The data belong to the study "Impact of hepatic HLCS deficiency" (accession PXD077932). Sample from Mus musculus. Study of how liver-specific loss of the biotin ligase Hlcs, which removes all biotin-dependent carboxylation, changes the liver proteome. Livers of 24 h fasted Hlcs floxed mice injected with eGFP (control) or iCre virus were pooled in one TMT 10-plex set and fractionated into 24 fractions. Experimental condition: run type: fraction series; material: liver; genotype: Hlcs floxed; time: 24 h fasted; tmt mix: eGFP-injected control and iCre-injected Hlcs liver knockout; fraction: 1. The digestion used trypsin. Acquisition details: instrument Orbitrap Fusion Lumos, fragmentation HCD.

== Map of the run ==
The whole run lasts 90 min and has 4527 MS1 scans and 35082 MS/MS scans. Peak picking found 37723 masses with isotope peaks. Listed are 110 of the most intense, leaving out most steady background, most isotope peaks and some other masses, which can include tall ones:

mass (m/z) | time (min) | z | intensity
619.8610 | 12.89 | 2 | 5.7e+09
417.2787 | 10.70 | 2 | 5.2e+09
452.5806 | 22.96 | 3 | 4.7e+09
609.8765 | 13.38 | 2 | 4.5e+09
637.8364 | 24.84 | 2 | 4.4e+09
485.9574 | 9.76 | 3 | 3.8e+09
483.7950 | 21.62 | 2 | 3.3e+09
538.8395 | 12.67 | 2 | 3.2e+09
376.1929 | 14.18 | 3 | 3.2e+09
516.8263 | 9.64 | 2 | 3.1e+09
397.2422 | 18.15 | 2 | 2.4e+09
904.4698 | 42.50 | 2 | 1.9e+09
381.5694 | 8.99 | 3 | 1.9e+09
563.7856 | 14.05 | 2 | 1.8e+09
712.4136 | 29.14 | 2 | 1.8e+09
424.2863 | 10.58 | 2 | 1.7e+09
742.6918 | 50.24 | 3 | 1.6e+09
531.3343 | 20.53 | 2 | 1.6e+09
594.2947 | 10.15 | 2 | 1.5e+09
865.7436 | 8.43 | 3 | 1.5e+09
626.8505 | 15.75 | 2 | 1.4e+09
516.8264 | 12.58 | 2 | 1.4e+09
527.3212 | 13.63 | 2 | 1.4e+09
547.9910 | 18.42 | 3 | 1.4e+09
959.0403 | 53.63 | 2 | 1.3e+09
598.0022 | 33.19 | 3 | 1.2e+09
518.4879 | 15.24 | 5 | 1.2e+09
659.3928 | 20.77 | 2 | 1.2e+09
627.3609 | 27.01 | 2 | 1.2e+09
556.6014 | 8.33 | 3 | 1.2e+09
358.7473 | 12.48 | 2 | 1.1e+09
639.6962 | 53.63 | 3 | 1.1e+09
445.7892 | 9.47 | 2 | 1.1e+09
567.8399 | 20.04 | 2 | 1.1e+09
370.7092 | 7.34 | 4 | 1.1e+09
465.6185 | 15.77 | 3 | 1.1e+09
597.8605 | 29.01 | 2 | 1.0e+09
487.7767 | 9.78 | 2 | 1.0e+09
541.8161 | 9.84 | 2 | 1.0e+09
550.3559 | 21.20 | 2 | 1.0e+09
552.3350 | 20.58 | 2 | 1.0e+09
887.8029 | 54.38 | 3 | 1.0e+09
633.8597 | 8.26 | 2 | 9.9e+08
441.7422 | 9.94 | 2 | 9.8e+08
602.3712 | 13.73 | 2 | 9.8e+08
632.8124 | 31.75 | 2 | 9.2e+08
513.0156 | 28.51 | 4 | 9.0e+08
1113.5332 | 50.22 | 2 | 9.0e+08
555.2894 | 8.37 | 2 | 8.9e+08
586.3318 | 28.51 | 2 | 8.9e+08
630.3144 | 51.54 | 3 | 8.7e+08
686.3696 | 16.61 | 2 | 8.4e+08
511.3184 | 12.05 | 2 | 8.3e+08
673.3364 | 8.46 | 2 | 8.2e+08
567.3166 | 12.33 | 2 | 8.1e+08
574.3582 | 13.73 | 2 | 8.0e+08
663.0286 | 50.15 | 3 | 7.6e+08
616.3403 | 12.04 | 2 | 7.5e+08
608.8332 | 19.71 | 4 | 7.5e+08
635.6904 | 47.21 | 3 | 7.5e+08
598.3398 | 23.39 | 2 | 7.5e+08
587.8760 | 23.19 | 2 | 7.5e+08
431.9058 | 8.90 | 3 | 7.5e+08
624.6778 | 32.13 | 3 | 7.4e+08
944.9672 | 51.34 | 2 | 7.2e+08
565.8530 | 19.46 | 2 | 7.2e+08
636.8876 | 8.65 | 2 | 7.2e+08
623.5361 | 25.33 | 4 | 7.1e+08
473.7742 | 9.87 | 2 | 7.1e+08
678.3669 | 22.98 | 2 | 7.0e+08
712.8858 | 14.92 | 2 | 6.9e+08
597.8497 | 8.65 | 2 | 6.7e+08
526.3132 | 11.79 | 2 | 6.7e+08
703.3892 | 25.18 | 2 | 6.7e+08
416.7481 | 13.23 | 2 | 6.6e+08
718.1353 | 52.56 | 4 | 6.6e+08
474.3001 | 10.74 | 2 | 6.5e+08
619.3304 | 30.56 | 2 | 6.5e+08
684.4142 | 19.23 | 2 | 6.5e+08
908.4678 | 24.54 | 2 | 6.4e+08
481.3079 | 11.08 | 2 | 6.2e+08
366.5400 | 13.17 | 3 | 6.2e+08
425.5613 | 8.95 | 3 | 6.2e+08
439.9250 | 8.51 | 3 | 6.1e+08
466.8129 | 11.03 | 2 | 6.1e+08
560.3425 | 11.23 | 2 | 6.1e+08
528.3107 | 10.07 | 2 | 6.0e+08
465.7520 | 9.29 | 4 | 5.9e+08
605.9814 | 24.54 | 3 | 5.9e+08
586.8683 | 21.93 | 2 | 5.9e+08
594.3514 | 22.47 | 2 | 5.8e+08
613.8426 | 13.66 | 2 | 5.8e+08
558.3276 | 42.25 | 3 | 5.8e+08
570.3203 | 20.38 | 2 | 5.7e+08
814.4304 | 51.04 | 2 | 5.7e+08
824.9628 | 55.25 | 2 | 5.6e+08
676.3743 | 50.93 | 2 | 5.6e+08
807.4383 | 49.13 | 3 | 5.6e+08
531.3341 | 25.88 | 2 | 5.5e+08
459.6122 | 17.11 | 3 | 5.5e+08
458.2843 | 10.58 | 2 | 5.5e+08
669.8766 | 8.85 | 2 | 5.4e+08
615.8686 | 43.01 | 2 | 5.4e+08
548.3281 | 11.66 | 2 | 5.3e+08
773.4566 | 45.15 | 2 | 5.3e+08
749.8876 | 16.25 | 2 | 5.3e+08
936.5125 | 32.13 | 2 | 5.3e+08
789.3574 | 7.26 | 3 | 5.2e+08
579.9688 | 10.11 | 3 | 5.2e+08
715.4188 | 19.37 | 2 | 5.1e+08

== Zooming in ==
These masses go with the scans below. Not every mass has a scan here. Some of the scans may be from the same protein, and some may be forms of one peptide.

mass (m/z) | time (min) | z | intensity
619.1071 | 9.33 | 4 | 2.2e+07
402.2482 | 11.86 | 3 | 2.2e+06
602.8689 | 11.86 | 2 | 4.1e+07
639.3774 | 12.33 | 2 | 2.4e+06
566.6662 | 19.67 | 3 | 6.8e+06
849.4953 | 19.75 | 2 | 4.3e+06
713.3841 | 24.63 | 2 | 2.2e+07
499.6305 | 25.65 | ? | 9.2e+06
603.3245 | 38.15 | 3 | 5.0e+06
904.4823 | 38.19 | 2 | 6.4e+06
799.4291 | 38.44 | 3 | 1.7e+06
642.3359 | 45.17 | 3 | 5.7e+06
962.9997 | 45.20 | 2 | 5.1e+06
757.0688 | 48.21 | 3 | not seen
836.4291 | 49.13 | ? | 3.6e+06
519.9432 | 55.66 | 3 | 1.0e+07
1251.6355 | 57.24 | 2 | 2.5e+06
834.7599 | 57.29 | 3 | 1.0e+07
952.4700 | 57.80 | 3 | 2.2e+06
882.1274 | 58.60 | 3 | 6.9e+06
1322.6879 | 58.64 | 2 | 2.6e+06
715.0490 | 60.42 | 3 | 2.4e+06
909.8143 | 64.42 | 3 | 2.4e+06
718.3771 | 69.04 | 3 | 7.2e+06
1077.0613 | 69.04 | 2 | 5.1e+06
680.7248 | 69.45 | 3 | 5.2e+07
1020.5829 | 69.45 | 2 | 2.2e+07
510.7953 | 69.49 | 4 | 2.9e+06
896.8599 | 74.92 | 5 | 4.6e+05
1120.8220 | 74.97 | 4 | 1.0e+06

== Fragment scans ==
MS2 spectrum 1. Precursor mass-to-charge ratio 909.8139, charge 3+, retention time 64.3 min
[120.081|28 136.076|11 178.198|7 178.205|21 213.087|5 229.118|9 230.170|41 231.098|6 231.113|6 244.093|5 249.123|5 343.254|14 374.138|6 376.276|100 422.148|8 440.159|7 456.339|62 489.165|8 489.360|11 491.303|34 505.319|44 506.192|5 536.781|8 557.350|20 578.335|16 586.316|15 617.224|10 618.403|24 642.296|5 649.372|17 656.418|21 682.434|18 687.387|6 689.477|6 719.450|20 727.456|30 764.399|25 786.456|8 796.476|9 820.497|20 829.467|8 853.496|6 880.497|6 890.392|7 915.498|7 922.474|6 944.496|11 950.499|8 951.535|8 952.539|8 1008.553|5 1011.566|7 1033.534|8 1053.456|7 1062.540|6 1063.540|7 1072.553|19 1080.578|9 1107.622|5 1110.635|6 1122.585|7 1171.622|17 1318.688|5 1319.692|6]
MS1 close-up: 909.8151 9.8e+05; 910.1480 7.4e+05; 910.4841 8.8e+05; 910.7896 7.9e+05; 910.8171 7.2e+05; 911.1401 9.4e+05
Proposed peptide: (tmt)-LIPEM(ox)DQVFTEVEMTTLEK(tmt) (confident, 99%)
Fragment matches:
ion	m/z
immonium F	120.081
int TE-H2O	213.087
int EV	229.118
tag ion	230.170
int TE	231.098
int FT-H2O	231.113
int DQ	244.093
int FT	249.123
b(1)	343.254
int PEM(ox)	374.138
y(1)	376.276
b(2)	456.339
int PEM(ox)D	489.165
y(2)	505.319
int PEM(ox)DQ	617.224
y(3)	618.403
b(4)	682.434
y(4)	719.450
y(5)	820.497
b(5)	829.467
b(6)-CH4SO	880.497
b(6)	944.496
y(6)	951.535
y(6) isotope	952.539
b(7)-CH4SO	1008.553
b(7)	1072.553
y(7)	1080.578
b(8)-CH4SO	1107.622
b(8)	1171.622
b(9)	1318.688
b(9) isotope	1319.692

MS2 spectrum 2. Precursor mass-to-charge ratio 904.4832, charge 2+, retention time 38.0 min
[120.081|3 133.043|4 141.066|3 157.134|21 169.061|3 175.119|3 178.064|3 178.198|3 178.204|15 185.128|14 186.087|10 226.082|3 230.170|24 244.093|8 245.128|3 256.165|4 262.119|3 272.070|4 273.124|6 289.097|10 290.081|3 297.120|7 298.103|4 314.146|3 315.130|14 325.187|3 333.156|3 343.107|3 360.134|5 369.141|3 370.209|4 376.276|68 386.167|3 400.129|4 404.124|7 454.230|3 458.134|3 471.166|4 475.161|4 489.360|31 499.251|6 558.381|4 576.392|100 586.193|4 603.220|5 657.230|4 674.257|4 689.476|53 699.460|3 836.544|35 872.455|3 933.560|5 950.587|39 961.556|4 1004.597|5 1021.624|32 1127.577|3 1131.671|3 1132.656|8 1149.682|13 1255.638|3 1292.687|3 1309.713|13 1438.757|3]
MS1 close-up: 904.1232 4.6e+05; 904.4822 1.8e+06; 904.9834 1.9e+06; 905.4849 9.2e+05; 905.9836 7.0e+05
Proposed peptide: AIANEC(cam)QANFISIK(tmt) (confident, 99%)
Fragment matches:
ion	m/z
immonium F	120.081
immonium C(cam)	133.043
a(2)	157.134
b(2)	185.128
int AN	186.087
int NE-H2O	226.082
tag ion	230.170
int NE	244.093
b(3)	256.165
int NF	262.119
int EC(cam)-H2O	272.070
int C(cam)Q	289.097
int EC(cam)	290.081
int ANE-H2O	297.120
int QAN	314.146
int ANE	315.130
int ANF	333.156
int C(cam)QA	360.134
b(4)	370.209
y(1)	376.276
int NEC(cam)	404.124
int ANEC(cam)	475.161
y(2)	489.360
b(5)	499.251
y(3)-H2O	558.381
y(3)	576.392
y(4)	689.476
y(5)	836.544
y(6)-NH3	933.560
y(6)	950.587
y(7)-NH3	1004.597
y(7)	1021.624
y(8)-H2O	1131.671
y(8)-NH3	1132.656
y(8)	1149.682
y(9)-NH3	1292.687
y(9)	1309.713
y(10)	1438.757

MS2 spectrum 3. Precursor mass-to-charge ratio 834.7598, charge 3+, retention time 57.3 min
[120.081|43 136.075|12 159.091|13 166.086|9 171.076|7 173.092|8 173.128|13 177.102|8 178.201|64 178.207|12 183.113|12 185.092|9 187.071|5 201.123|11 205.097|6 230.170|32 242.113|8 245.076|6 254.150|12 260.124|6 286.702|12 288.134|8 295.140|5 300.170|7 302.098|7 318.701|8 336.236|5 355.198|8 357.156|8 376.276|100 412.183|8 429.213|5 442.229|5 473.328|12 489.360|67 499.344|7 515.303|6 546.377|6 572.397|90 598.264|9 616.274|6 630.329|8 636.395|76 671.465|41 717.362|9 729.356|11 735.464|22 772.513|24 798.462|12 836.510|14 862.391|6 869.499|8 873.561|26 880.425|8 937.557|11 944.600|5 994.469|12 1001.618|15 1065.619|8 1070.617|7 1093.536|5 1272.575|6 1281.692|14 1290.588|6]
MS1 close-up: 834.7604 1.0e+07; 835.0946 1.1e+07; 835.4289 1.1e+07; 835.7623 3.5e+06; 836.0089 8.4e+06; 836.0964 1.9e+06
Proposed peptide: LSATSTWLEDEGFGATTVM(ox)LK(tmt) (fairly confident, 90%)
Fragment matches:
ion	m/z
immonium F	120.081
immonium W	159.091
int AT	173.092
a(2)	173.128
int GF-CO	177.102
b(2)-H2O	183.113
int EG	187.071
b(2)	201.123
int GF	205.097
tag ion	230.170
int SAT-H2O	242.113
int ED	245.076
b(3)-H2O	254.150
int SAT	260.124
y(3)-CH4SO++	286.702
int TW	288.134
int WL	300.170
int DEG	302.098
y(3)++	318.701
b(4)-H2O	355.198
y(1)	376.276
int WLE	429.213
b(5)-H2O	442.229
y(2)	489.360
y(3)-CH4SO	572.397
y(3)	636.395
y(4)-CH4SO	671.465
b(7)-H2O	729.356
y(4)	735.464
y(5)-CH4SO	772.513
y(5)	836.510
y(6)-CH4SO	873.561
y(6)	937.557
y(7)-CH4SO	944.600
y(8)-CH4SO	1001.618
y(8)	1065.619
b(12)-H2O	1272.575
b(12)	1290.588

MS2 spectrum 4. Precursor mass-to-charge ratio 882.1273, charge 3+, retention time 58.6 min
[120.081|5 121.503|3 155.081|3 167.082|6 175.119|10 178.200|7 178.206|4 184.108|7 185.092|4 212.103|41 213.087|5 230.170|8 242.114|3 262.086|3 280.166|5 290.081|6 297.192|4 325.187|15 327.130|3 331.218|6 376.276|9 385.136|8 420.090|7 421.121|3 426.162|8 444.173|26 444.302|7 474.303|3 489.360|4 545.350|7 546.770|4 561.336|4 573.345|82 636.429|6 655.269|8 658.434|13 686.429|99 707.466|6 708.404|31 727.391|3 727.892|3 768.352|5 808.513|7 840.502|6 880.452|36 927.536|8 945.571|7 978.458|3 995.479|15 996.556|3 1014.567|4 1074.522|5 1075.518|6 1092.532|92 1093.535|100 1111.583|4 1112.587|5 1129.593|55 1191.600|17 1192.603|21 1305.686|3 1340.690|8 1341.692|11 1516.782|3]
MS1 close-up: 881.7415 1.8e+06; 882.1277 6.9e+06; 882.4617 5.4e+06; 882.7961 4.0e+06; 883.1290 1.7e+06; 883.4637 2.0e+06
Proposed peptide: (tmt)-TLEIPGSSDPNIVPDGDFSSLVR (confident, 99%)
Fragment matches:
ion	m/z
immonium F	120.081
int PG	155.081
y(1)	175.119
int PN-CO	184.108
int DP-CO	185.092
int PN	212.103
int DP	213.087
tag ion	230.170
int PGS	242.114
int PNI	325.187
int DPN	327.130
b(1)	331.218
int PDGD	385.136
int PGSSD	444.173
b(2)	444.302
y(4)	474.303
a(3)	545.350
y(10)++	546.770
y(5)	561.336
b(3)	573.345
a(4)	658.434
b(4)	686.429
y(6)	708.404
b(6)	840.502
y(8)	880.452
b(7)	927.536
y(9)-NH3	978.458
y(9)	995.479
b(8)-H2O	996.556
b(8)	1014.567
y(10)-H2O	1074.522
y(10)-H2O isotope	1075.518
y(10)	1092.532
y(10) isotope	1093.535
b(9)-H2O	1111.583
b(9)-H2O isotope	1112.587
b(9)	1129.593
y(11)	1191.600
y(11) isotope	1192.603
b(11)	1340.690
b(11) isotope	1341.692

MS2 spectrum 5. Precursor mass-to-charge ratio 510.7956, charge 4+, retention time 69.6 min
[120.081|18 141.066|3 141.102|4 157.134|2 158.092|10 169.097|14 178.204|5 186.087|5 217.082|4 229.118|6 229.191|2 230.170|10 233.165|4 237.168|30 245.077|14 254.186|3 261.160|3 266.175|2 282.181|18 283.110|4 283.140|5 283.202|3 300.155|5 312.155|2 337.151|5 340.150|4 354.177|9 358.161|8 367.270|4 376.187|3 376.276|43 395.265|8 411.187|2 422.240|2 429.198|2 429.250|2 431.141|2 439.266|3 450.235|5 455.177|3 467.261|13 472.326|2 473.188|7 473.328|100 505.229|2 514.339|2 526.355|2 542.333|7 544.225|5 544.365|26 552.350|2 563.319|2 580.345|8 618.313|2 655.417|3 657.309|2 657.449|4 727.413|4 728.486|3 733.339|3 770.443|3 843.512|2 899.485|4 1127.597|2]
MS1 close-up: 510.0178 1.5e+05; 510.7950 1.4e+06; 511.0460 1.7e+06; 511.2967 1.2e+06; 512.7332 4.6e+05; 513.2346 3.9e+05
Proposed peptide: NAPAIIFIDELDAIAPK(tmt) (confident, 99%)
Fragment matches:
ion	m/z
immonium F	120.081
int AP-CO	141.102
a(2)	158.092
int AP	169.097
b(2)	186.087
int DE-CO	217.082
int ID	229.118
tag ion	230.170
int IF-CO	233.165
y(2)++	237.168
int DE	245.077
int IF	261.160
int PAI	282.181
b(3)	283.140
int LDA	300.155
b(4)-NH3	337.151
int IDE-H2O	340.150
b(4)	354.177
int IDE	358.161
int FID	376.187
y(1)	376.276
int PAII	395.265
int ELDA	429.198
a(5)	439.266
b(5)-NH3	450.235
b(5)	467.261
int DELD	473.188
y(2)	473.328
int FIDE	505.229
y(3)-H2O	526.355
int PAIIF	542.333
y(3)	544.365
a(6)	552.350
b(6)-NH3	563.319
b(6)	580.345
int PAIIFI	655.417
y(4)	657.449
b(7)	727.413
y(5)	728.486
y(6)	843.512

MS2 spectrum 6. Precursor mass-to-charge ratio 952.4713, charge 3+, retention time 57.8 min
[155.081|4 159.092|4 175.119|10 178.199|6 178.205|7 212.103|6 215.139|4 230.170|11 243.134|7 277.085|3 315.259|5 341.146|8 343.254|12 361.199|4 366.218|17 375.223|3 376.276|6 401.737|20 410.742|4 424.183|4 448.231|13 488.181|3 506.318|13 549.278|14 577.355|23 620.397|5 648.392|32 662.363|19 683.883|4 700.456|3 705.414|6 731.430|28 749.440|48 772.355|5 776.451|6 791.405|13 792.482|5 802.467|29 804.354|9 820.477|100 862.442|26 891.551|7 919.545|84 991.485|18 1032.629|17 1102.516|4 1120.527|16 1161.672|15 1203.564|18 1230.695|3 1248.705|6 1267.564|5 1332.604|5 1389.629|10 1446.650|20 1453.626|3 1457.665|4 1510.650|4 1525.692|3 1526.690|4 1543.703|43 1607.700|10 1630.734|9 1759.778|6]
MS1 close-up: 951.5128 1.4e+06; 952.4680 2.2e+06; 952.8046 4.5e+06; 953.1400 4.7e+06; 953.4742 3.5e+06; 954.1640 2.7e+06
Proposed peptide: (tmt)-LYAATAVIESPGGEM(ox)EEAELTSWR (confident, 99%)
Fragment matches:
ion	m/z
int PG	155.081
immonium W	159.092
y(1)	175.119
int PGG	212.103
int LT	215.139
tag ion	230.170
int IE	243.134
int EM(ox)	277.085
a(1)	315.259
int PGGE	341.146
b(1)	343.254
y(2)	361.199
y(3)	448.231
int PGGEM(ox)	488.181
b(2)	506.318
y(4)	549.278
b(3)	577.355
a(4)	620.397
b(4)	648.392
y(5)	662.363
b(5)-H2O	731.430
b(5)	749.440
y(14)-CH4SO++	772.355
y(6)	791.405
a(6)	792.482
b(6)-H2O	802.467
y(14)++	804.354
b(6)	820.477
y(7)	862.442
a(7)	891.551
b(7)	919.545
y(8)	991.485
b(8)	1032.629
y(9)-H2O	1102.516
y(9)	1120.527
b(9)	1161.672
y(10)-CH4SO	1203.564
b(10)-H2O	1230.695
b(10)	1248.705
y(10)	1267.564
y(11)-CH4SO	1332.604
y(12)-CH4SO	1389.629
y(13)-CH4SO	1446.650
y(12)	1453.626
y(13)	1510.650
y(14)-CH4SO	1543.703
y(14)	1607.700
y(15)-CH4SO	1630.734
y(16)-CH4SO	1759.778

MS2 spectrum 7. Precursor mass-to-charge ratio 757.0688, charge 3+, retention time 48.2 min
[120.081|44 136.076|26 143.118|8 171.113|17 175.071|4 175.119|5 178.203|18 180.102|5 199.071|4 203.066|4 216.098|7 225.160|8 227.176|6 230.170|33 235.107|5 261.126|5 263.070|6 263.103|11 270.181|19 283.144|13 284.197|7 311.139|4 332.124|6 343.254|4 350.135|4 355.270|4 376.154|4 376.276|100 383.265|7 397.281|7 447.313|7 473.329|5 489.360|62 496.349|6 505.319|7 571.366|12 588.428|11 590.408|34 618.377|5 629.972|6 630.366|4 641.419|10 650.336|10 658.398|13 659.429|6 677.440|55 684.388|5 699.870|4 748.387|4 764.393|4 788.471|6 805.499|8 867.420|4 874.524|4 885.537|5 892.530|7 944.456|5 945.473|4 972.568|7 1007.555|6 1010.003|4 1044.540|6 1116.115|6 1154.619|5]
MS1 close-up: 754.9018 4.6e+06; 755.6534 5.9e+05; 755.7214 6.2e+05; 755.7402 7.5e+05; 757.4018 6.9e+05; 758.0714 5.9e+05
Proposed peptide: VAVLLM(ox)DTQGAFDSQSTIK(tmt) (confident, 99%)
Fragment matches:
ion	m/z
immonium F	120.081
a(2)	143.118
b(2)	171.113
int DS-CO	175.071
int DS	203.066
int SQ	216.098
int LL	227.176
tag ion	230.170
int FD-CO	235.107
int LM(ox)	261.126
int M(ox)D	263.070
int FD	263.103
b(3)	270.181
int AVL	284.197
int FDS-H2O	332.124
int FDS	350.135
a(4)	355.270
int LM(ox)D	376.154
y(1)	376.276
b(4)	383.265
int AVLL	397.281
y(2)	489.360
b(5)	496.349
y(3)	590.408
y(4)-H2O	659.429
y(4)	677.440
y(5)-NH3	788.471
y(5)	805.499
y(6)-H2O	874.524
y(6)	892.530
y(7)	1007.555
b(10)	1044.540
y(8)	1154.619

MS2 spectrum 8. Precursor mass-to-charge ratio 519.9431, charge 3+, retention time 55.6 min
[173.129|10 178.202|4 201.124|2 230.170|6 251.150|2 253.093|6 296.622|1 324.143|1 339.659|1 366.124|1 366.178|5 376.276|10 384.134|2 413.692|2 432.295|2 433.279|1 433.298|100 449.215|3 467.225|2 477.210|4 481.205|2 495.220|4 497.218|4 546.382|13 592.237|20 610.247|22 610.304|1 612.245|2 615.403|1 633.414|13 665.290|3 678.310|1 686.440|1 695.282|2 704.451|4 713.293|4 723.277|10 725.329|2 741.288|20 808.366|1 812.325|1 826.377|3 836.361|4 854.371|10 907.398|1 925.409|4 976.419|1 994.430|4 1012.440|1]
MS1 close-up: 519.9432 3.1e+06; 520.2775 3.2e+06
Proposed peptide: EDLHDMLASLGK(tmt) (confident, 99%)
Fragment matches:
ion	m/z
int SL-CO	173.129
int SL	201.124
tag ion	230.170
int LH	251.150
int HD	253.093
b(5)-H2O++	296.622
int DLH	366.178
y(1)	376.276
int HDM	384.134
y(2)	433.298
a(4)	467.225
b(4)-H2O	477.210
int DLHD	481.205
b(4)	495.220
int LHDM	497.218
y(3)	546.382
b(5)-H2O	592.237
b(5)	610.247
y(4)-H2O	615.403
y(4)	633.414
y(5)-H2O	686.440
y(5)	704.451
a(6)	713.293
b(6)-H2O	723.277
b(6)	741.288
a(7)	826.377
b(7)-H2O	836.361
b(7)	854.371
b(8)-H2O	907.398
b(8)	925.409
b(9)-H2O	994.430
b(9)	1012.440

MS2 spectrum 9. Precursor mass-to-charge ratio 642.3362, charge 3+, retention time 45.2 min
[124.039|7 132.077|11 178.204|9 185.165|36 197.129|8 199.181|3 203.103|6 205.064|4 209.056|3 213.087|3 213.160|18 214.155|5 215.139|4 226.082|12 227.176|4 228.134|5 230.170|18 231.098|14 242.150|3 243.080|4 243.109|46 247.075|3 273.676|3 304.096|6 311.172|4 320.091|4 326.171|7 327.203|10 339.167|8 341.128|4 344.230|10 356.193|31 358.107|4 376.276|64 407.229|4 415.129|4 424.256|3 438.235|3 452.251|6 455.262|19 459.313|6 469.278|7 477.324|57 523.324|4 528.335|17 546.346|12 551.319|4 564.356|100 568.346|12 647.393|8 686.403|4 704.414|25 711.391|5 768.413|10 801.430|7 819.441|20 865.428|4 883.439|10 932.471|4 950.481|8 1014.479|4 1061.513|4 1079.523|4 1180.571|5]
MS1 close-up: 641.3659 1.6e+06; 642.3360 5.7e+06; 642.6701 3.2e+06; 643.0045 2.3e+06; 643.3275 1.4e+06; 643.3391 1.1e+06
Proposed peptide: VINQILTEMDGM(ox)STK(tmt) (confident, 99%)
Fragment matches:
ion	m/z
a(2)	185.165
int LT-H2O	197.129
int IL-CO	199.181
int TE-CO	203.103
int GM(ox)	205.064
int TE-H2O	213.087
b(2)	213.160
int QI-CO	214.155
int LT	215.139
int IL	227.176
int IN	228.134
tag ion	230.170
int TE	231.098
int QI	242.150
int NQ	243.109
int MD	247.075
y(3)-H2O++	273.676
int MDG	304.096
int DGM(ox)	320.091
b(3)	327.203
int INQ	356.193
y(1)	376.276
b(4)-NH3	438.235
b(4)	455.262
y(2)-H2O	459.313
int INQI	469.278
y(2)	477.324
y(3)-H2O	546.346
b(5)-NH3	551.319
y(3)	564.356
b(5)	568.346
y(4)-CH4SO	647.393
y(5)-CH4SO	704.414
y(4)	711.391
y(5)	768.413
y(6)-CH4SO	819.441
y(6)-H2O	865.428
y(6)	883.439
y(7)-CH4SO	950.481
y(7)	1014.479
y(8)-CH4SO	1079.523
y(9)-CH4SO	1180.571

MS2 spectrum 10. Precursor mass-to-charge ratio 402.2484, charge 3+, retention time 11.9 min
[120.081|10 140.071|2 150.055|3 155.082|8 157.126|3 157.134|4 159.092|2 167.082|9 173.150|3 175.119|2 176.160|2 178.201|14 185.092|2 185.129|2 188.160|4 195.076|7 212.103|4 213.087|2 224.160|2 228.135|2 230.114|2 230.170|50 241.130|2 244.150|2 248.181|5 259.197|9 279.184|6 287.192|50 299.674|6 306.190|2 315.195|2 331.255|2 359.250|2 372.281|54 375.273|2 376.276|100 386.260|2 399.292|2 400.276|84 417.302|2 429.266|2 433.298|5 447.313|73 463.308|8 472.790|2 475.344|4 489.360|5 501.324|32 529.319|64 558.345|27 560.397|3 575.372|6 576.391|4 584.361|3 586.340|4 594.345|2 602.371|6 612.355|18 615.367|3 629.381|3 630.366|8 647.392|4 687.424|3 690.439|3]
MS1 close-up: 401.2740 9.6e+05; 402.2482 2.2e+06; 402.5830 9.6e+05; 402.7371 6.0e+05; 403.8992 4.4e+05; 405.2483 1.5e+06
Proposed peptide: (tmt)-GLETQAK(tmt) (fairly confident, 95%)
Fragment matches:
ion	m/z
int TQ-H2O	212.103
y(2)++	224.160
int TQ	230.114
tag ion	230.170
a(1)	259.197
b(1)	287.192
y(1)-NH3	359.250
a(2)	372.281
y(1)	376.276
b(2)	400.276
y(2)	447.313
a(3)	501.324
b(3)	529.319
y(3)-NH3	558.345
y(3)	575.372
a(4)	602.371
b(4)-H2O	612.355
b(4)	630.366

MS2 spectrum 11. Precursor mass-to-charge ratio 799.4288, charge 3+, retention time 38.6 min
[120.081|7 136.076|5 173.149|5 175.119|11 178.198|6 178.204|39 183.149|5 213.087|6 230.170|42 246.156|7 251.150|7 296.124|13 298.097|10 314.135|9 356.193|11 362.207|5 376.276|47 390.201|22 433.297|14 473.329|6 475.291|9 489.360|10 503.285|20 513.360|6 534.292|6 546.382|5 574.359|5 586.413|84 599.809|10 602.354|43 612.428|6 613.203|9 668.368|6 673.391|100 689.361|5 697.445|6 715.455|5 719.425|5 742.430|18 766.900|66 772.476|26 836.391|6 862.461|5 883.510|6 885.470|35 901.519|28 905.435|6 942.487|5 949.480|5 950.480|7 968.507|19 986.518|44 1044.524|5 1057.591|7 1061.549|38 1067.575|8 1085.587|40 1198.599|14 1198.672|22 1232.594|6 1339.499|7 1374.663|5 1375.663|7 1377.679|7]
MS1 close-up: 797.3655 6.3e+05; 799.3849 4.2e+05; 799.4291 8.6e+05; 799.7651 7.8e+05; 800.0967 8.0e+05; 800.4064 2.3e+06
Proposed peptide: (tmt)-C(cam)IVAPDTVIHC(cam)EGEPIK(tmt) (confident, 99%)
Fragment matches:
ion	m/z
int PD	213.087
tag ion	230.170
int IH	251.150
int PDT-H2O	296.124
int HC(cam)	298.097
int PDT	314.135
a(1)	362.207
y(1)	376.276
b(1)	390.201
a(2)	475.291
y(2)	489.360
b(2)	503.285
a(3)	574.359
y(3)	586.413
y(8)++	599.809
b(3)	602.354
b(10)++	668.368
b(4)	673.391
y(4)-H2O	697.445
y(4)	715.455
y(5)	772.476
y(6)-H2O	883.510
b(6)	885.470
y(6)	901.519
b(7)-H2O	968.507
b(7)	986.518
y(7)-NH3	1044.524
a(8)	1057.591
y(7)	1061.549
b(8)-H2O	1067.575
b(8)	1085.587
y(8)	1198.599
b(9)	1198.672

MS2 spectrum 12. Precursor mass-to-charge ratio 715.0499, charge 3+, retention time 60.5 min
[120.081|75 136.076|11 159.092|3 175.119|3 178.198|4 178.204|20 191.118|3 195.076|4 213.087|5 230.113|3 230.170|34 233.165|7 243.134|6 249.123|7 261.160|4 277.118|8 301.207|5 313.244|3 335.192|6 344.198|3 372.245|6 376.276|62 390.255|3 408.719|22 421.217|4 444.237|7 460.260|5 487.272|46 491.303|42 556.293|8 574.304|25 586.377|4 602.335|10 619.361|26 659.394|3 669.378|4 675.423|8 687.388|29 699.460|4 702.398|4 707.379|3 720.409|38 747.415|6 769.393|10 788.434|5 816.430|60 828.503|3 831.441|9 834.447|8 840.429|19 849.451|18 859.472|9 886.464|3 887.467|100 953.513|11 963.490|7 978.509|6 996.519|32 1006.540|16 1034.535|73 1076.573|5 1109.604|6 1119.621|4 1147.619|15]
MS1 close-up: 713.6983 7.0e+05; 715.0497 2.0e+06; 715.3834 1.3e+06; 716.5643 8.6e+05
Proposed peptide: (tmt)-AAN(deam)SLEAFIFETQDK(tmt) (confident, 99%)
Fragment matches:
ion	m/z
immonium F	120.081
int TQ	230.113
tag ion	230.170
int FI-CO	233.165
int LE	243.134
int FE-CO	249.123
int FI	261.160
int FE	277.118
b(1)	301.207
b(2)	372.245
y(1)	376.276
b(3)	487.272
y(2)	491.303
b(4)-H2O	556.293
b(4)	574.304
y(3)-NH3	602.335
y(3)	619.361
a(5)	659.394
b(5)-H2O	669.378
b(5)	687.388
y(4)-H2O	702.398
y(4)	720.409
a(6)	788.434
b(6)	816.430
y(5)-H2O	831.441
y(5)	849.451
a(7)	859.472
b(7)	887.467
y(6)-H2O	978.509
y(6)	996.519
a(8)	1006.540
b(8)	1034.535
y(7)	1109.604
a(9)	1119.621
b(9)	1147.619

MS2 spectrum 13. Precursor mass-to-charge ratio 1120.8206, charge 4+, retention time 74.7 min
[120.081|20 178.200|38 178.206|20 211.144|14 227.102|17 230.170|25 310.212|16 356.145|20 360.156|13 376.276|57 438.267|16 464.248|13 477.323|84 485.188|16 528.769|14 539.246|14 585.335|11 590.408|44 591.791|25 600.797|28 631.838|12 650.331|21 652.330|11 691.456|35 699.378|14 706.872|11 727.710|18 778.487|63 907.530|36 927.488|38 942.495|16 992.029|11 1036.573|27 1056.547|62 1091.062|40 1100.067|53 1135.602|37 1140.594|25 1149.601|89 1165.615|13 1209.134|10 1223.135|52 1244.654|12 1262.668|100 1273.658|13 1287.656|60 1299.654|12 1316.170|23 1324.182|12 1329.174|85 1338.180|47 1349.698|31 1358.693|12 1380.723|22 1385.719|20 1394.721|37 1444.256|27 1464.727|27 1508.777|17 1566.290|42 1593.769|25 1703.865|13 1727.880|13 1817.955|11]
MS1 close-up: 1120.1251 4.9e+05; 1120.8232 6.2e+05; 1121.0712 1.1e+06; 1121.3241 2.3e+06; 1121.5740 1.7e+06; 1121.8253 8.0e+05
Proposed peptide: (tmt)-AHFNLDESGVLSLDRVESVFETLVEDSPEEESTLTK(tmt) (confident, 99%)
Fragment matches:
ion	m/z
immonium F	120.081
int PE	227.102
tag ion	230.170
int PEE	356.145
y(1)	376.276
b(2)	438.267
b(6)++	464.248
y(2)	477.323
int PEEE	485.188
b(7)++	528.769
b(3)	585.335
y(3)	590.408
b(9)-H2O++	591.791
b(9)++	600.797
y(9)++	631.838
b(10)++	650.331
y(4)	691.456
b(4)	699.378
b(11)++	706.872
y(5)	778.487
y(6)	907.530
b(6)	927.488
b(15)++	942.495
b(16)++	992.029
y(7)	1036.573
b(18)-H2O++	1091.062
b(18)++	1100.067
b(19)-H2O++	1140.594
b(19)++	1149.601
y(8)	1165.615
b(20)++	1223.135
y(9)-H2O	1244.654
y(9)	1262.668
b(21)++	1287.656
b(10)	1299.654
b(22)-H2O++	1329.174
b(22)++	1338.180
y(10)	1349.698
b(23)-H2O++	1385.719
b(23)++	1394.721
b(24)++	1444.256
y(11)	1464.727
b(25)++	1508.777
b(26)++	1566.290
y(12)	1593.769
y(29)-H2O++	1703.865
b(14)	1727.880

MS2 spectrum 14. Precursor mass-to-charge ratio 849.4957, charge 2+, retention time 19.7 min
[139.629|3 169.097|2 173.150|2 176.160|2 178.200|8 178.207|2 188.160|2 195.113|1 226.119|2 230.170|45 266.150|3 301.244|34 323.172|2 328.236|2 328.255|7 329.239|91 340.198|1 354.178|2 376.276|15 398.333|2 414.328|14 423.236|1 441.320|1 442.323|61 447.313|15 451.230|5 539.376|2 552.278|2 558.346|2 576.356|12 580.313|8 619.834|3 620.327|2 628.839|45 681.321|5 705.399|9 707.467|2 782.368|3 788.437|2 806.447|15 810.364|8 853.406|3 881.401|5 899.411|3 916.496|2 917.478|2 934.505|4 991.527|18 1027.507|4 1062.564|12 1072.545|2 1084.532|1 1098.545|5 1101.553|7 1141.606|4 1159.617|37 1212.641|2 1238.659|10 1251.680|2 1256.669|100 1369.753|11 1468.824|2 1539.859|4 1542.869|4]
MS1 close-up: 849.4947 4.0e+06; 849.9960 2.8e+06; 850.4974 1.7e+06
Proposed peptide: (tmt)-VIPPAGQTEEAK(tmt) (confident, 99%)
Fragment matches:
ion	m/z
int PA	169.097
int PP	195.113
int PAG	226.119
tag ion	230.170
int PPA	266.150
a(1)	301.244
int PPAG	323.172
b(1)	329.239
int PAGQ	354.178
y(1)	376.276
a(2)	414.328
b(2)	442.323
y(2)	447.313
int PPAGQ	451.230
b(3)	539.376
int PPAGQT	552.278
y(3)-H2O	558.346
y(3)	576.356
y(9)++	580.313
y(10)-H2O++	619.834
y(10)-NH3++	620.327
y(10)++	628.839
y(4)	705.399
b(5)	707.467
y(5)-H2O	788.437
y(5)	806.447
y(6)-H2O	916.496
y(6)-NH3	917.478
y(6)	934.505
y(7)	991.527
y(8)	1062.564
y(9)-H2O	1141.606
y(9)	1159.617
y(10)-H2O	1238.659
b(10)	1251.680
y(10)	1256.669
y(11)	1369.753

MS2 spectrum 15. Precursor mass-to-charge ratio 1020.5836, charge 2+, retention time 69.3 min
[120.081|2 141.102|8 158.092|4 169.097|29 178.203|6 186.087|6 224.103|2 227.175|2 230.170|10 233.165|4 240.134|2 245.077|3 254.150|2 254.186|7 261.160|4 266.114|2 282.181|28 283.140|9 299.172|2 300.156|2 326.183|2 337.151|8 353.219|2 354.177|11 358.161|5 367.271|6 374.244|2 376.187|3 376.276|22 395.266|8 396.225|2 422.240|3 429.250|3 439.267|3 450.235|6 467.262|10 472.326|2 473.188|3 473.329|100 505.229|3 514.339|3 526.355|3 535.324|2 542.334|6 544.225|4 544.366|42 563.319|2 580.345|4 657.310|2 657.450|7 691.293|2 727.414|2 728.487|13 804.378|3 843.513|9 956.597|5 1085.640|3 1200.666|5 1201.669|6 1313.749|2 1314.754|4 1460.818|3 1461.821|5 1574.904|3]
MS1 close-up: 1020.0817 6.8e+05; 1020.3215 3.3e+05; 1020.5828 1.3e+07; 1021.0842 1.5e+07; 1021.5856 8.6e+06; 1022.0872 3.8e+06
Same neutral mass as scan 5, at another charge and at about the same time. Shared peaks include that scan's b(6), b(7), y(1), y(2), y(3), y(4), y(5) and y(6).
Proposed peptide: NAPAIIFIDELDAIAPK(tmt) (confident, 99%)
Fragment matches:
ion	m/z
immonium F	120.081
int AP-CO	141.102
a(2)	158.092
int AP	169.097
b(2)	186.087
int II	227.175
tag ion	230.170
int IF-CO	233.165
int APA	240.134
int DE	245.077
int IF	261.160
b(3)-NH3	266.114
int PAI	282.181
b(3)	283.140
int LDA	300.156
a(4)	326.183
b(4)-NH3	337.151
int APAI	353.219
b(4)	354.177
int IDE	358.161
int IIF	374.244
int FID	376.187
y(1)	376.276
int PAII	395.266
a(5)	439.267
b(5)-NH3	450.235
b(5)	467.262
int DELD	473.188
y(2)	473.329
int FIDE	505.229
y(3)-H2O	526.355
int PAIIF	542.334
y(3)	544.366
b(6)-NH3	563.319
b(6)	580.345
y(4)	657.450
b(7)	727.414
y(5)	728.487
y(6)	843.513
y(7)	956.597
y(8)	1085.640
y(9)	1200.666
y(9) isotope	1201.669
y(10)	1313.749
y(10) isotope	1314.754
y(11)	1460.818
y(11) isotope	1461.821

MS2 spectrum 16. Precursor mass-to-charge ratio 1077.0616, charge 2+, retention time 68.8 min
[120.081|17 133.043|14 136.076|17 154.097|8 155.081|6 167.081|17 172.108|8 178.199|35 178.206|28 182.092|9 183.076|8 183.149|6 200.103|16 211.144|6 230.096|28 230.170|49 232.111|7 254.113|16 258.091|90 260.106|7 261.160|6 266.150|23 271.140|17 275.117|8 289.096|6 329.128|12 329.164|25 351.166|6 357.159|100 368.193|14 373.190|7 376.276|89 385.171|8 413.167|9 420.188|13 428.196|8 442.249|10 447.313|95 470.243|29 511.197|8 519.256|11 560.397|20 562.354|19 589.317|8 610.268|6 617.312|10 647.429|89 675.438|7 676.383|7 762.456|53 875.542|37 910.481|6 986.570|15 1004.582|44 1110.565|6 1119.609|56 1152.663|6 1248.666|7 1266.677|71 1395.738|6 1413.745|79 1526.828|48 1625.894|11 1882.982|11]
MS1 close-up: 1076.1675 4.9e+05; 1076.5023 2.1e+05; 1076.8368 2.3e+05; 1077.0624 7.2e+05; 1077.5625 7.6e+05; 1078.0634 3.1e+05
Proposed peptide: QAAPC(cam)VLFFDELDSIAK(tmt) (confident, 99%)
Fragment matches:
ion	m/z
immonium F	120.081
immonium C(cam)	133.043
a(2)	172.108
b(2)-H2O	182.092
b(2)-NH3	183.076
b(2)	200.103
int PC(cam)-CO	230.096
tag ion	230.170
int C(cam)V-CO	232.111
b(3)-NH3	254.113
int PC(cam)	258.091
int C(cam)V	260.106
int LF	261.160
b(3)	271.140
int APC(cam)	329.128
b(4)-NH3	351.166
int PC(cam)V	357.159
b(4)	368.193
int C(cam)VL	373.190
y(1)	376.276
int APC(cam)V	428.196
y(2)	447.313
int PC(cam)VL	470.243
b(5)-NH3	511.197
y(3)	560.397
b(6)-NH3	610.268
int PC(cam)VLF	617.312
y(4)	647.429
y(5)	762.456
y(6)	875.542
y(7)-H2O	986.570
y(7)	1004.582
y(8)	1119.609
y(9)-H2O	1248.666
y(9)	1266.677
y(10)-H2O	1395.738
y(10)	1413.745
y(11)	1526.828
y(12)	1625.894
y(14)	1882.982

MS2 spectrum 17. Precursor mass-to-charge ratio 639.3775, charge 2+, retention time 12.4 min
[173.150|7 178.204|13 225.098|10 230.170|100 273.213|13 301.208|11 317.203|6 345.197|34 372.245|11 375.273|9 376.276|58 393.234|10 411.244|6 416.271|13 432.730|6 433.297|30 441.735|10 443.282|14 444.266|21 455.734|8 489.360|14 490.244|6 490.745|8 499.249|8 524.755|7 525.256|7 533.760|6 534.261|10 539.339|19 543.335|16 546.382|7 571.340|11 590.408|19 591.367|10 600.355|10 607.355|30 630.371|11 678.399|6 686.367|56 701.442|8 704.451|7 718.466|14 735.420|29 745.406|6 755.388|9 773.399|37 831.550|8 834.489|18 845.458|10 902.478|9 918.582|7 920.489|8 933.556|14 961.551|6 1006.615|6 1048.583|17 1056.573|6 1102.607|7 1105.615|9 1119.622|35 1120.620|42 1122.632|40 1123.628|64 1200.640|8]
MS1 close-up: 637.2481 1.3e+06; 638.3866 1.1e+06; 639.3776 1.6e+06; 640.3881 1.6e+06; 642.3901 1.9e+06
Proposed peptide: (tmt)-DVVGSGTGK(tmt) (confident, 99%)
Fragment matches:
ion	m/z
tag ion	230.170
a(1)	317.203
b(1)	345.197
y(1)	376.276
a(2)	416.271
y(2)	433.297
b(2)	444.266
b(3)	543.335
y(4)	591.367
b(4)	600.355
precursor-H2O++	630.371
y(5)	678.399
y(6)	735.420
y(7)	834.489
b(7)	845.458
b(8)	902.478
y(8)	933.556

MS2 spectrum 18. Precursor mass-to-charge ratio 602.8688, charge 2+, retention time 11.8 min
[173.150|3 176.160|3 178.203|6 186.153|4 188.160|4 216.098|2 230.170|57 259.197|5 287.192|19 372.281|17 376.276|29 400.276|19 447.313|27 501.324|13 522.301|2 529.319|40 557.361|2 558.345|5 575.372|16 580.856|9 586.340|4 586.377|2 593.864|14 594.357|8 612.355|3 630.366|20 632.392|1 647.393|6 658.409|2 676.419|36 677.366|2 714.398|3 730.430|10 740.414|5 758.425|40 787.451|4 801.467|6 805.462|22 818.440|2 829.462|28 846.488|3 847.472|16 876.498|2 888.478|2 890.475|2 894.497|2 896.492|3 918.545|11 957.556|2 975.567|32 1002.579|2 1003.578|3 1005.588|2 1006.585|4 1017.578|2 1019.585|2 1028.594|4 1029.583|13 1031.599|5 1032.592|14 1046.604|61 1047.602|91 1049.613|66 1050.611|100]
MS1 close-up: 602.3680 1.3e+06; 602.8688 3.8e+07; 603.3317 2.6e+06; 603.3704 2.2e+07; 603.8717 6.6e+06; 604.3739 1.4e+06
The same neutral mass as scan 10, in a different charge state and at about the same time. The peaks in common include that scan's b(1), b(2), b(3), b(4), y(1), y(2) and y(3).
Proposed peptide: (tmt)-GLETQAK(tmt) (confident, 99%)
Fragment matches:
ion	m/z
tag ion	230.170
a(1)	259.197
b(1)	287.192
a(2)	372.281
y(1)	376.276
b(2)	400.276
y(2)	447.313
a(3)	501.324
b(3)	529.319
y(3)-H2O	557.361
y(3)-NH3	558.345
y(3)	575.372
precursor-H2O++	593.864
precursor-NH3++	594.357
b(4)-H2O	612.355
b(4)	630.366
y(4)-H2O	658.409
y(4)	676.419
a(5)	730.430
b(5)-H2O	740.414
b(5)	758.425
y(5)-H2O	787.451
a(6)	801.467
y(5)	805.462
b(6)	829.462
y(6)	918.545

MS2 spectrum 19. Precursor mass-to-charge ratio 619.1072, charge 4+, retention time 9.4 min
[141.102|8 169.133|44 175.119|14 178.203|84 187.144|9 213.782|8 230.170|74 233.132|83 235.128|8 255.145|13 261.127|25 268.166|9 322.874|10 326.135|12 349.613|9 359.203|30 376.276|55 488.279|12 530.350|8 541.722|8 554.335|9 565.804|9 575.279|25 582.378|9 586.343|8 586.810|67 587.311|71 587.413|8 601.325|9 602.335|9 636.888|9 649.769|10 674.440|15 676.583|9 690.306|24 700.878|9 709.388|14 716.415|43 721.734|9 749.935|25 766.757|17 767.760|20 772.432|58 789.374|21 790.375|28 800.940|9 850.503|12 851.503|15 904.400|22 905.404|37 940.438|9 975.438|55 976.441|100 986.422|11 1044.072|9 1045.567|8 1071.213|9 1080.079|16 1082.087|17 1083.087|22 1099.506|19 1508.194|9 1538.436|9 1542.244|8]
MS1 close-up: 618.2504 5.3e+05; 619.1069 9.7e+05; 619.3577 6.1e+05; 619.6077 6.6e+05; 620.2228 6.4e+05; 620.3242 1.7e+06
Proposed peptide: (tmt)-ESGDK(tmt)PEAQK(tmt)PNEK(tmt) (leaning, 75%); or other (doubtful, 25%)
Fragment matches:
ion	m/z
tag ion	230.170
y(1)	376.276
b(5)++	488.279
b(7)++	601.325
y(3)-NH3	602.335
y(7)++	636.888
b(9)++	700.878
y(4)	716.415
y(9)++	749.935

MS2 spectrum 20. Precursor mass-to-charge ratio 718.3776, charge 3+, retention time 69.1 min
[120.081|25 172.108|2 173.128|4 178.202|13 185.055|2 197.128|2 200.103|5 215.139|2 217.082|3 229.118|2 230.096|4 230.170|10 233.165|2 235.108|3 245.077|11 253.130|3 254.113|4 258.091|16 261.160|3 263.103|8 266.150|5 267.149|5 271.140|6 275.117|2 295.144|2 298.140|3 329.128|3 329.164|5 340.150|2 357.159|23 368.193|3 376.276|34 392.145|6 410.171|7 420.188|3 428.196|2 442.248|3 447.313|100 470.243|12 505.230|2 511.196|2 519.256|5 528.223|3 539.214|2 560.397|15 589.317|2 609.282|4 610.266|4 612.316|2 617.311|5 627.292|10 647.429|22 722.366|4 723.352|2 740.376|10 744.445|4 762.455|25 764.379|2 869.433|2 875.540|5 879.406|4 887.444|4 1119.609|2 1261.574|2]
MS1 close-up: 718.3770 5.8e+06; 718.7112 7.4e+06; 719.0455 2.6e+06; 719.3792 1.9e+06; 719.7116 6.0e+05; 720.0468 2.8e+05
The same neutral mass as scan 16, in a different charge state and at about the same time. Shared peaks include that scan's b(4), y(1), y(2), y(3), y(4), y(5), y(6) and y(8).
Proposed peptide: QAAPC(cam)VLFFDELDSIAK(tmt) (confident, 99%)
Fragment matches:
ion	m/z
immonium F	120.081
a(2)	172.108
b(2)	200.103
int DE-CO	217.082
int LD	229.118
int PC(cam)-CO	230.096
tag ion	230.170
int LF-CO	233.165
int FD-CO	235.108
int DE	245.077
b(3)-H2O	253.130
b(3)-NH3	254.113
int PC(cam)	258.091
int LF	261.160
int FD	263.103
int FF-CO	267.149
b(3)	271.140
int FF	295.144
int APC(cam)	329.128
int PC(cam)V	357.159
b(4)	368.193
y(1)	376.276
int FDE	392.145
int FFD	410.171
int APC(cam)V	428.196
y(2)	447.313
int PC(cam)VL	470.243
int FDEL	505.230
b(5)-NH3	511.196
b(5)	528.223
int FFDE	539.214
y(3)	560.397
b(6)-H2O	609.282
b(6)-NH3	610.266
int PC(cam)VLF	617.311
b(6)	627.292
y(4)	647.429
b(7)-H2O	722.366
b(7)-NH3	723.352
b(7)	740.376
y(5)-H2O	744.445
y(5)	762.455
int PC(cam)VLFF	764.379
b(8)-H2O	869.433
y(6)	875.540
b(8)	887.444
y(8)	1119.609

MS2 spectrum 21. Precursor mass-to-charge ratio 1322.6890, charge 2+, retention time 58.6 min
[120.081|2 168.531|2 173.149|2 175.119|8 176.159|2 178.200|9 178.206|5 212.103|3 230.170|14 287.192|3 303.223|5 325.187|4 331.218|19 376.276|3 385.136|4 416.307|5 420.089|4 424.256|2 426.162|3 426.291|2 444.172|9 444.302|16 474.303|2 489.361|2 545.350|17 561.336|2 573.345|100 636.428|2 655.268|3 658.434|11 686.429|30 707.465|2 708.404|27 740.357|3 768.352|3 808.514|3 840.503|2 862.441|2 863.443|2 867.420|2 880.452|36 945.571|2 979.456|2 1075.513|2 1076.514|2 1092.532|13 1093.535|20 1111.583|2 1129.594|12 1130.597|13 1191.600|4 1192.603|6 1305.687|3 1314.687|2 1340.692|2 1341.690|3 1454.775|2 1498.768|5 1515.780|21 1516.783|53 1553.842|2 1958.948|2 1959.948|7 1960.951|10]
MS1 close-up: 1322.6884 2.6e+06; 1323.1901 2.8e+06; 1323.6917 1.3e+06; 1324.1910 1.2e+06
Same neutral mass as scan 4, in a different charge state and at about the same time. Recurring here: that scan's b(11), y(1), y(4), y(5), y(6), y(8), y(10) and y(11).
Proposed peptide: (tmt)-TLEIPGSSDPNIVPDGDFSSLVR (confident, 99%)
Fragment matches:
ion	m/z
immonium F	120.081
y(1)	175.119
int PN	212.103
tag ion	230.170
a(1)	303.223
int PNI	325.187
b(1)	331.218
int PDGD	385.136
a(2)	416.307
int PNIV	424.256
b(2)-H2O	426.291
int PGSSD	444.172
b(2)	444.302
y(4)	474.303
a(3)	545.350
y(5)	561.336
b(3)	573.345
a(4)	658.434
b(4)	686.429
y(6)	708.404
b(6)	840.503
y(8)-H2O	862.441
y(8)	880.452
y(10)-NH3	1075.513
y(10)-NH3 isotope	1076.514
y(10)	1092.532
b(9)-H2O	1111.583
b(9)	1129.594
b(9) isotope	1130.597
y(11)	1191.600
y(11) isotope	1192.603
b(11)	1340.692
b(11) isotope	1341.690
y(14)	1515.780
y(19)	1958.948

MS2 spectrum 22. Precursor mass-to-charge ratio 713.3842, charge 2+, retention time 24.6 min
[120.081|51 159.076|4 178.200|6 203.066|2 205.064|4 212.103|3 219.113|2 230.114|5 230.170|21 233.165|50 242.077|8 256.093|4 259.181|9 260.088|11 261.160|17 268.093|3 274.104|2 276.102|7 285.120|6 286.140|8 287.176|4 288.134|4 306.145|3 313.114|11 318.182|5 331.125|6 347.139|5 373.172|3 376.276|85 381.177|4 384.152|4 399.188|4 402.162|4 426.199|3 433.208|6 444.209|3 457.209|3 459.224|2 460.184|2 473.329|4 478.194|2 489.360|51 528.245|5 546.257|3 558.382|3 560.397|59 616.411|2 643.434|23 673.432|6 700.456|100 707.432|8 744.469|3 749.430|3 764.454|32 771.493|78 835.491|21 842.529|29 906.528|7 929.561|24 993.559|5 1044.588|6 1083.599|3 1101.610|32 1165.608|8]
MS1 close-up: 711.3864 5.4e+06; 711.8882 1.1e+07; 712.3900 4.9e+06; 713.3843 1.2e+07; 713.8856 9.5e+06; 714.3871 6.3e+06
Proposed peptide: FLGDSAAGM(ox)AIK(tmt) (confident, 99%)
Fragment matches:
ion	m/z
immonium F	120.081
int SA	159.076
int DS	203.066
int GM(ox)	205.064
int SAA-H2O	212.103
int SAA	230.114
tag ion	230.170
a(2)	233.165
int GDS-H2O	242.077
int DSA-H2O	256.093
int GDS	260.088
b(2)	261.160
int DSA	274.104
int AGM(ox)	276.102
int LGD	286.140
b(3)	318.182
int GDSA	331.125
int AAGM(ox)	347.139
int LGDS	373.172
y(1)	376.276
b(4)	433.208
y(2)	489.360
y(3)	560.397
y(4)-CH4SO	643.434
y(5)-CH4SO	700.456
y(4)	707.432
y(5)	764.454
y(6)-CH4SO	771.493
y(6)	835.491
y(7)-CH4SO	842.529
y(7)	906.528
y(8)-CH4SO	929.561
y(8)	993.559
y(9)-CH4SO	1044.588
y(10)-CH4SO	1101.610
y(10)	1165.608

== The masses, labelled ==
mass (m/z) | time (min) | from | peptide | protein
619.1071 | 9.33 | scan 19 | (tmt)-ESGDK(tmt)PEAQK(tmt)PNEK(tmt) (uncertain) | Hyou1, if the peptide is right
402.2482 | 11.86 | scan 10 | (tmt)-GLETQAK(tmt) | C4b (or a close relative)
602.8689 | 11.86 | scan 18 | (tmt)-GLETQAK(tmt) | C4b (or a close relative)
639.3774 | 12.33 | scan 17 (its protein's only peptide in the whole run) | (tmt)-DVVGSGTGK(tmt) | Bcas3 (rests on one peptide)
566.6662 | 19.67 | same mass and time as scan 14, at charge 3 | (tmt)-VIPPAGQTEEAK(tmt) | Hyou1
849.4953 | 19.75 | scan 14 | (tmt)-VIPPAGQTEEAK(tmt) | Hyou1
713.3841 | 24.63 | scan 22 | FLGDSAAGM(ox)AIK(tmt) | Hyou1
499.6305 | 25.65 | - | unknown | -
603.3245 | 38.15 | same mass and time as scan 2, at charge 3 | AIANEC(cam)QANFISIK(tmt) | Vcp
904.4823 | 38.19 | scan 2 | AIANEC(cam)QANFISIK(tmt) | Vcp
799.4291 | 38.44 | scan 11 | (tmt)-C(cam)IVAPDTVIHC(cam)EGEPIK(tmt) | Vcp
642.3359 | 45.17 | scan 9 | VINQILTEMDGM(ox)STK(tmt) | Vcp
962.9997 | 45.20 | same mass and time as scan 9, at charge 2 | VINQILTEMDGM(ox)STK(tmt) | Vcp
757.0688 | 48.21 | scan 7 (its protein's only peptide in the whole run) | VAVLLM(ox)DTQGAFDSQSTIK(tmt) | Atl2 (rests on one peptide)
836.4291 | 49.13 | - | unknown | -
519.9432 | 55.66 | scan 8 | EDLHDMLASLGK(tmt) | Myl12b (or a close relative)
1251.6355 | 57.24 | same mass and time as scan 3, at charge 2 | LSATSTWLEDEGFGATTVM(ox)LK(tmt) | Hyou1
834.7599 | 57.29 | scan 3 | LSATSTWLEDEGFGATTVM(ox)LK(tmt) | Hyou1
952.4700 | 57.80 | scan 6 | (tmt)-LYAATAVIESPGGEM(ox)EEAELTSWR | C4b (or a close relative)
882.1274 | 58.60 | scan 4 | (tmt)-TLEIPGSSDPNIVPDGDFSSLVR | C4b
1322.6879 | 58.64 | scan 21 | (tmt)-TLEIPGSSDPNIVPDGDFSSLVR | C4b
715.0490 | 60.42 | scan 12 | (tmt)-AAN(deam)SLEAFIFETQDK(tmt) | Hyou1
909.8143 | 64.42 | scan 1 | (tmt)-LIPEM(ox)DQVFTEVEMTTLEK(tmt) | Hyou1
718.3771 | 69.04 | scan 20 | QAAPC(cam)VLFFDELDSIAK(tmt) | Vcp
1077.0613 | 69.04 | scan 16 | QAAPC(cam)VLFFDELDSIAK(tmt) | Vcp
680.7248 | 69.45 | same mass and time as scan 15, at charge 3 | NAPAIIFIDELDAIAPK(tmt) | Vcp
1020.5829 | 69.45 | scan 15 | NAPAIIFIDELDAIAPK(tmt) | Vcp
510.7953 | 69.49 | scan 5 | NAPAIIFIDELDAIAPK(tmt) | Vcp
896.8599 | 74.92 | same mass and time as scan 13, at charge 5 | (tmt)-AHFNLDESGVLSLDRVESVFETLVEDSPEEESTLTK(tmt) | Hyou1
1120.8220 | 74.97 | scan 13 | (tmt)-AHFNLDESGVLSLDRVESVFETLVEDSPEEESTLTK(tmt) | Hyou1

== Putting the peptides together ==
- Scans 1, 3, 12, 13, 14 and 22: 6 peptides of Hypoxia up-regulated protein 1 (Hyou1, Q9JKR6). These scans cover residues 80-91, 541-576, 739-753, 775-795, 841-859 and 941-952 of its 999 residues. Scan 19 may belong here too.
- Scans 2, 5, 9, 11, 15, 16 and 20: 5 peptides of Transitional endoplasmic reticulum ATPase (Vcp, Q01853). These scans cover residues 174-190, 296-312, 530-543, 568-584 and 600-614 of its 806 residues.
- Scans 4, 6, 10, 18 and 21: 3 peptides of Complement C4-B (C4b, P01029). These scans cover residues 296-302, 336-359 and 953-975 of its 1738 residues. 2 of the peptides could also come from a close relative.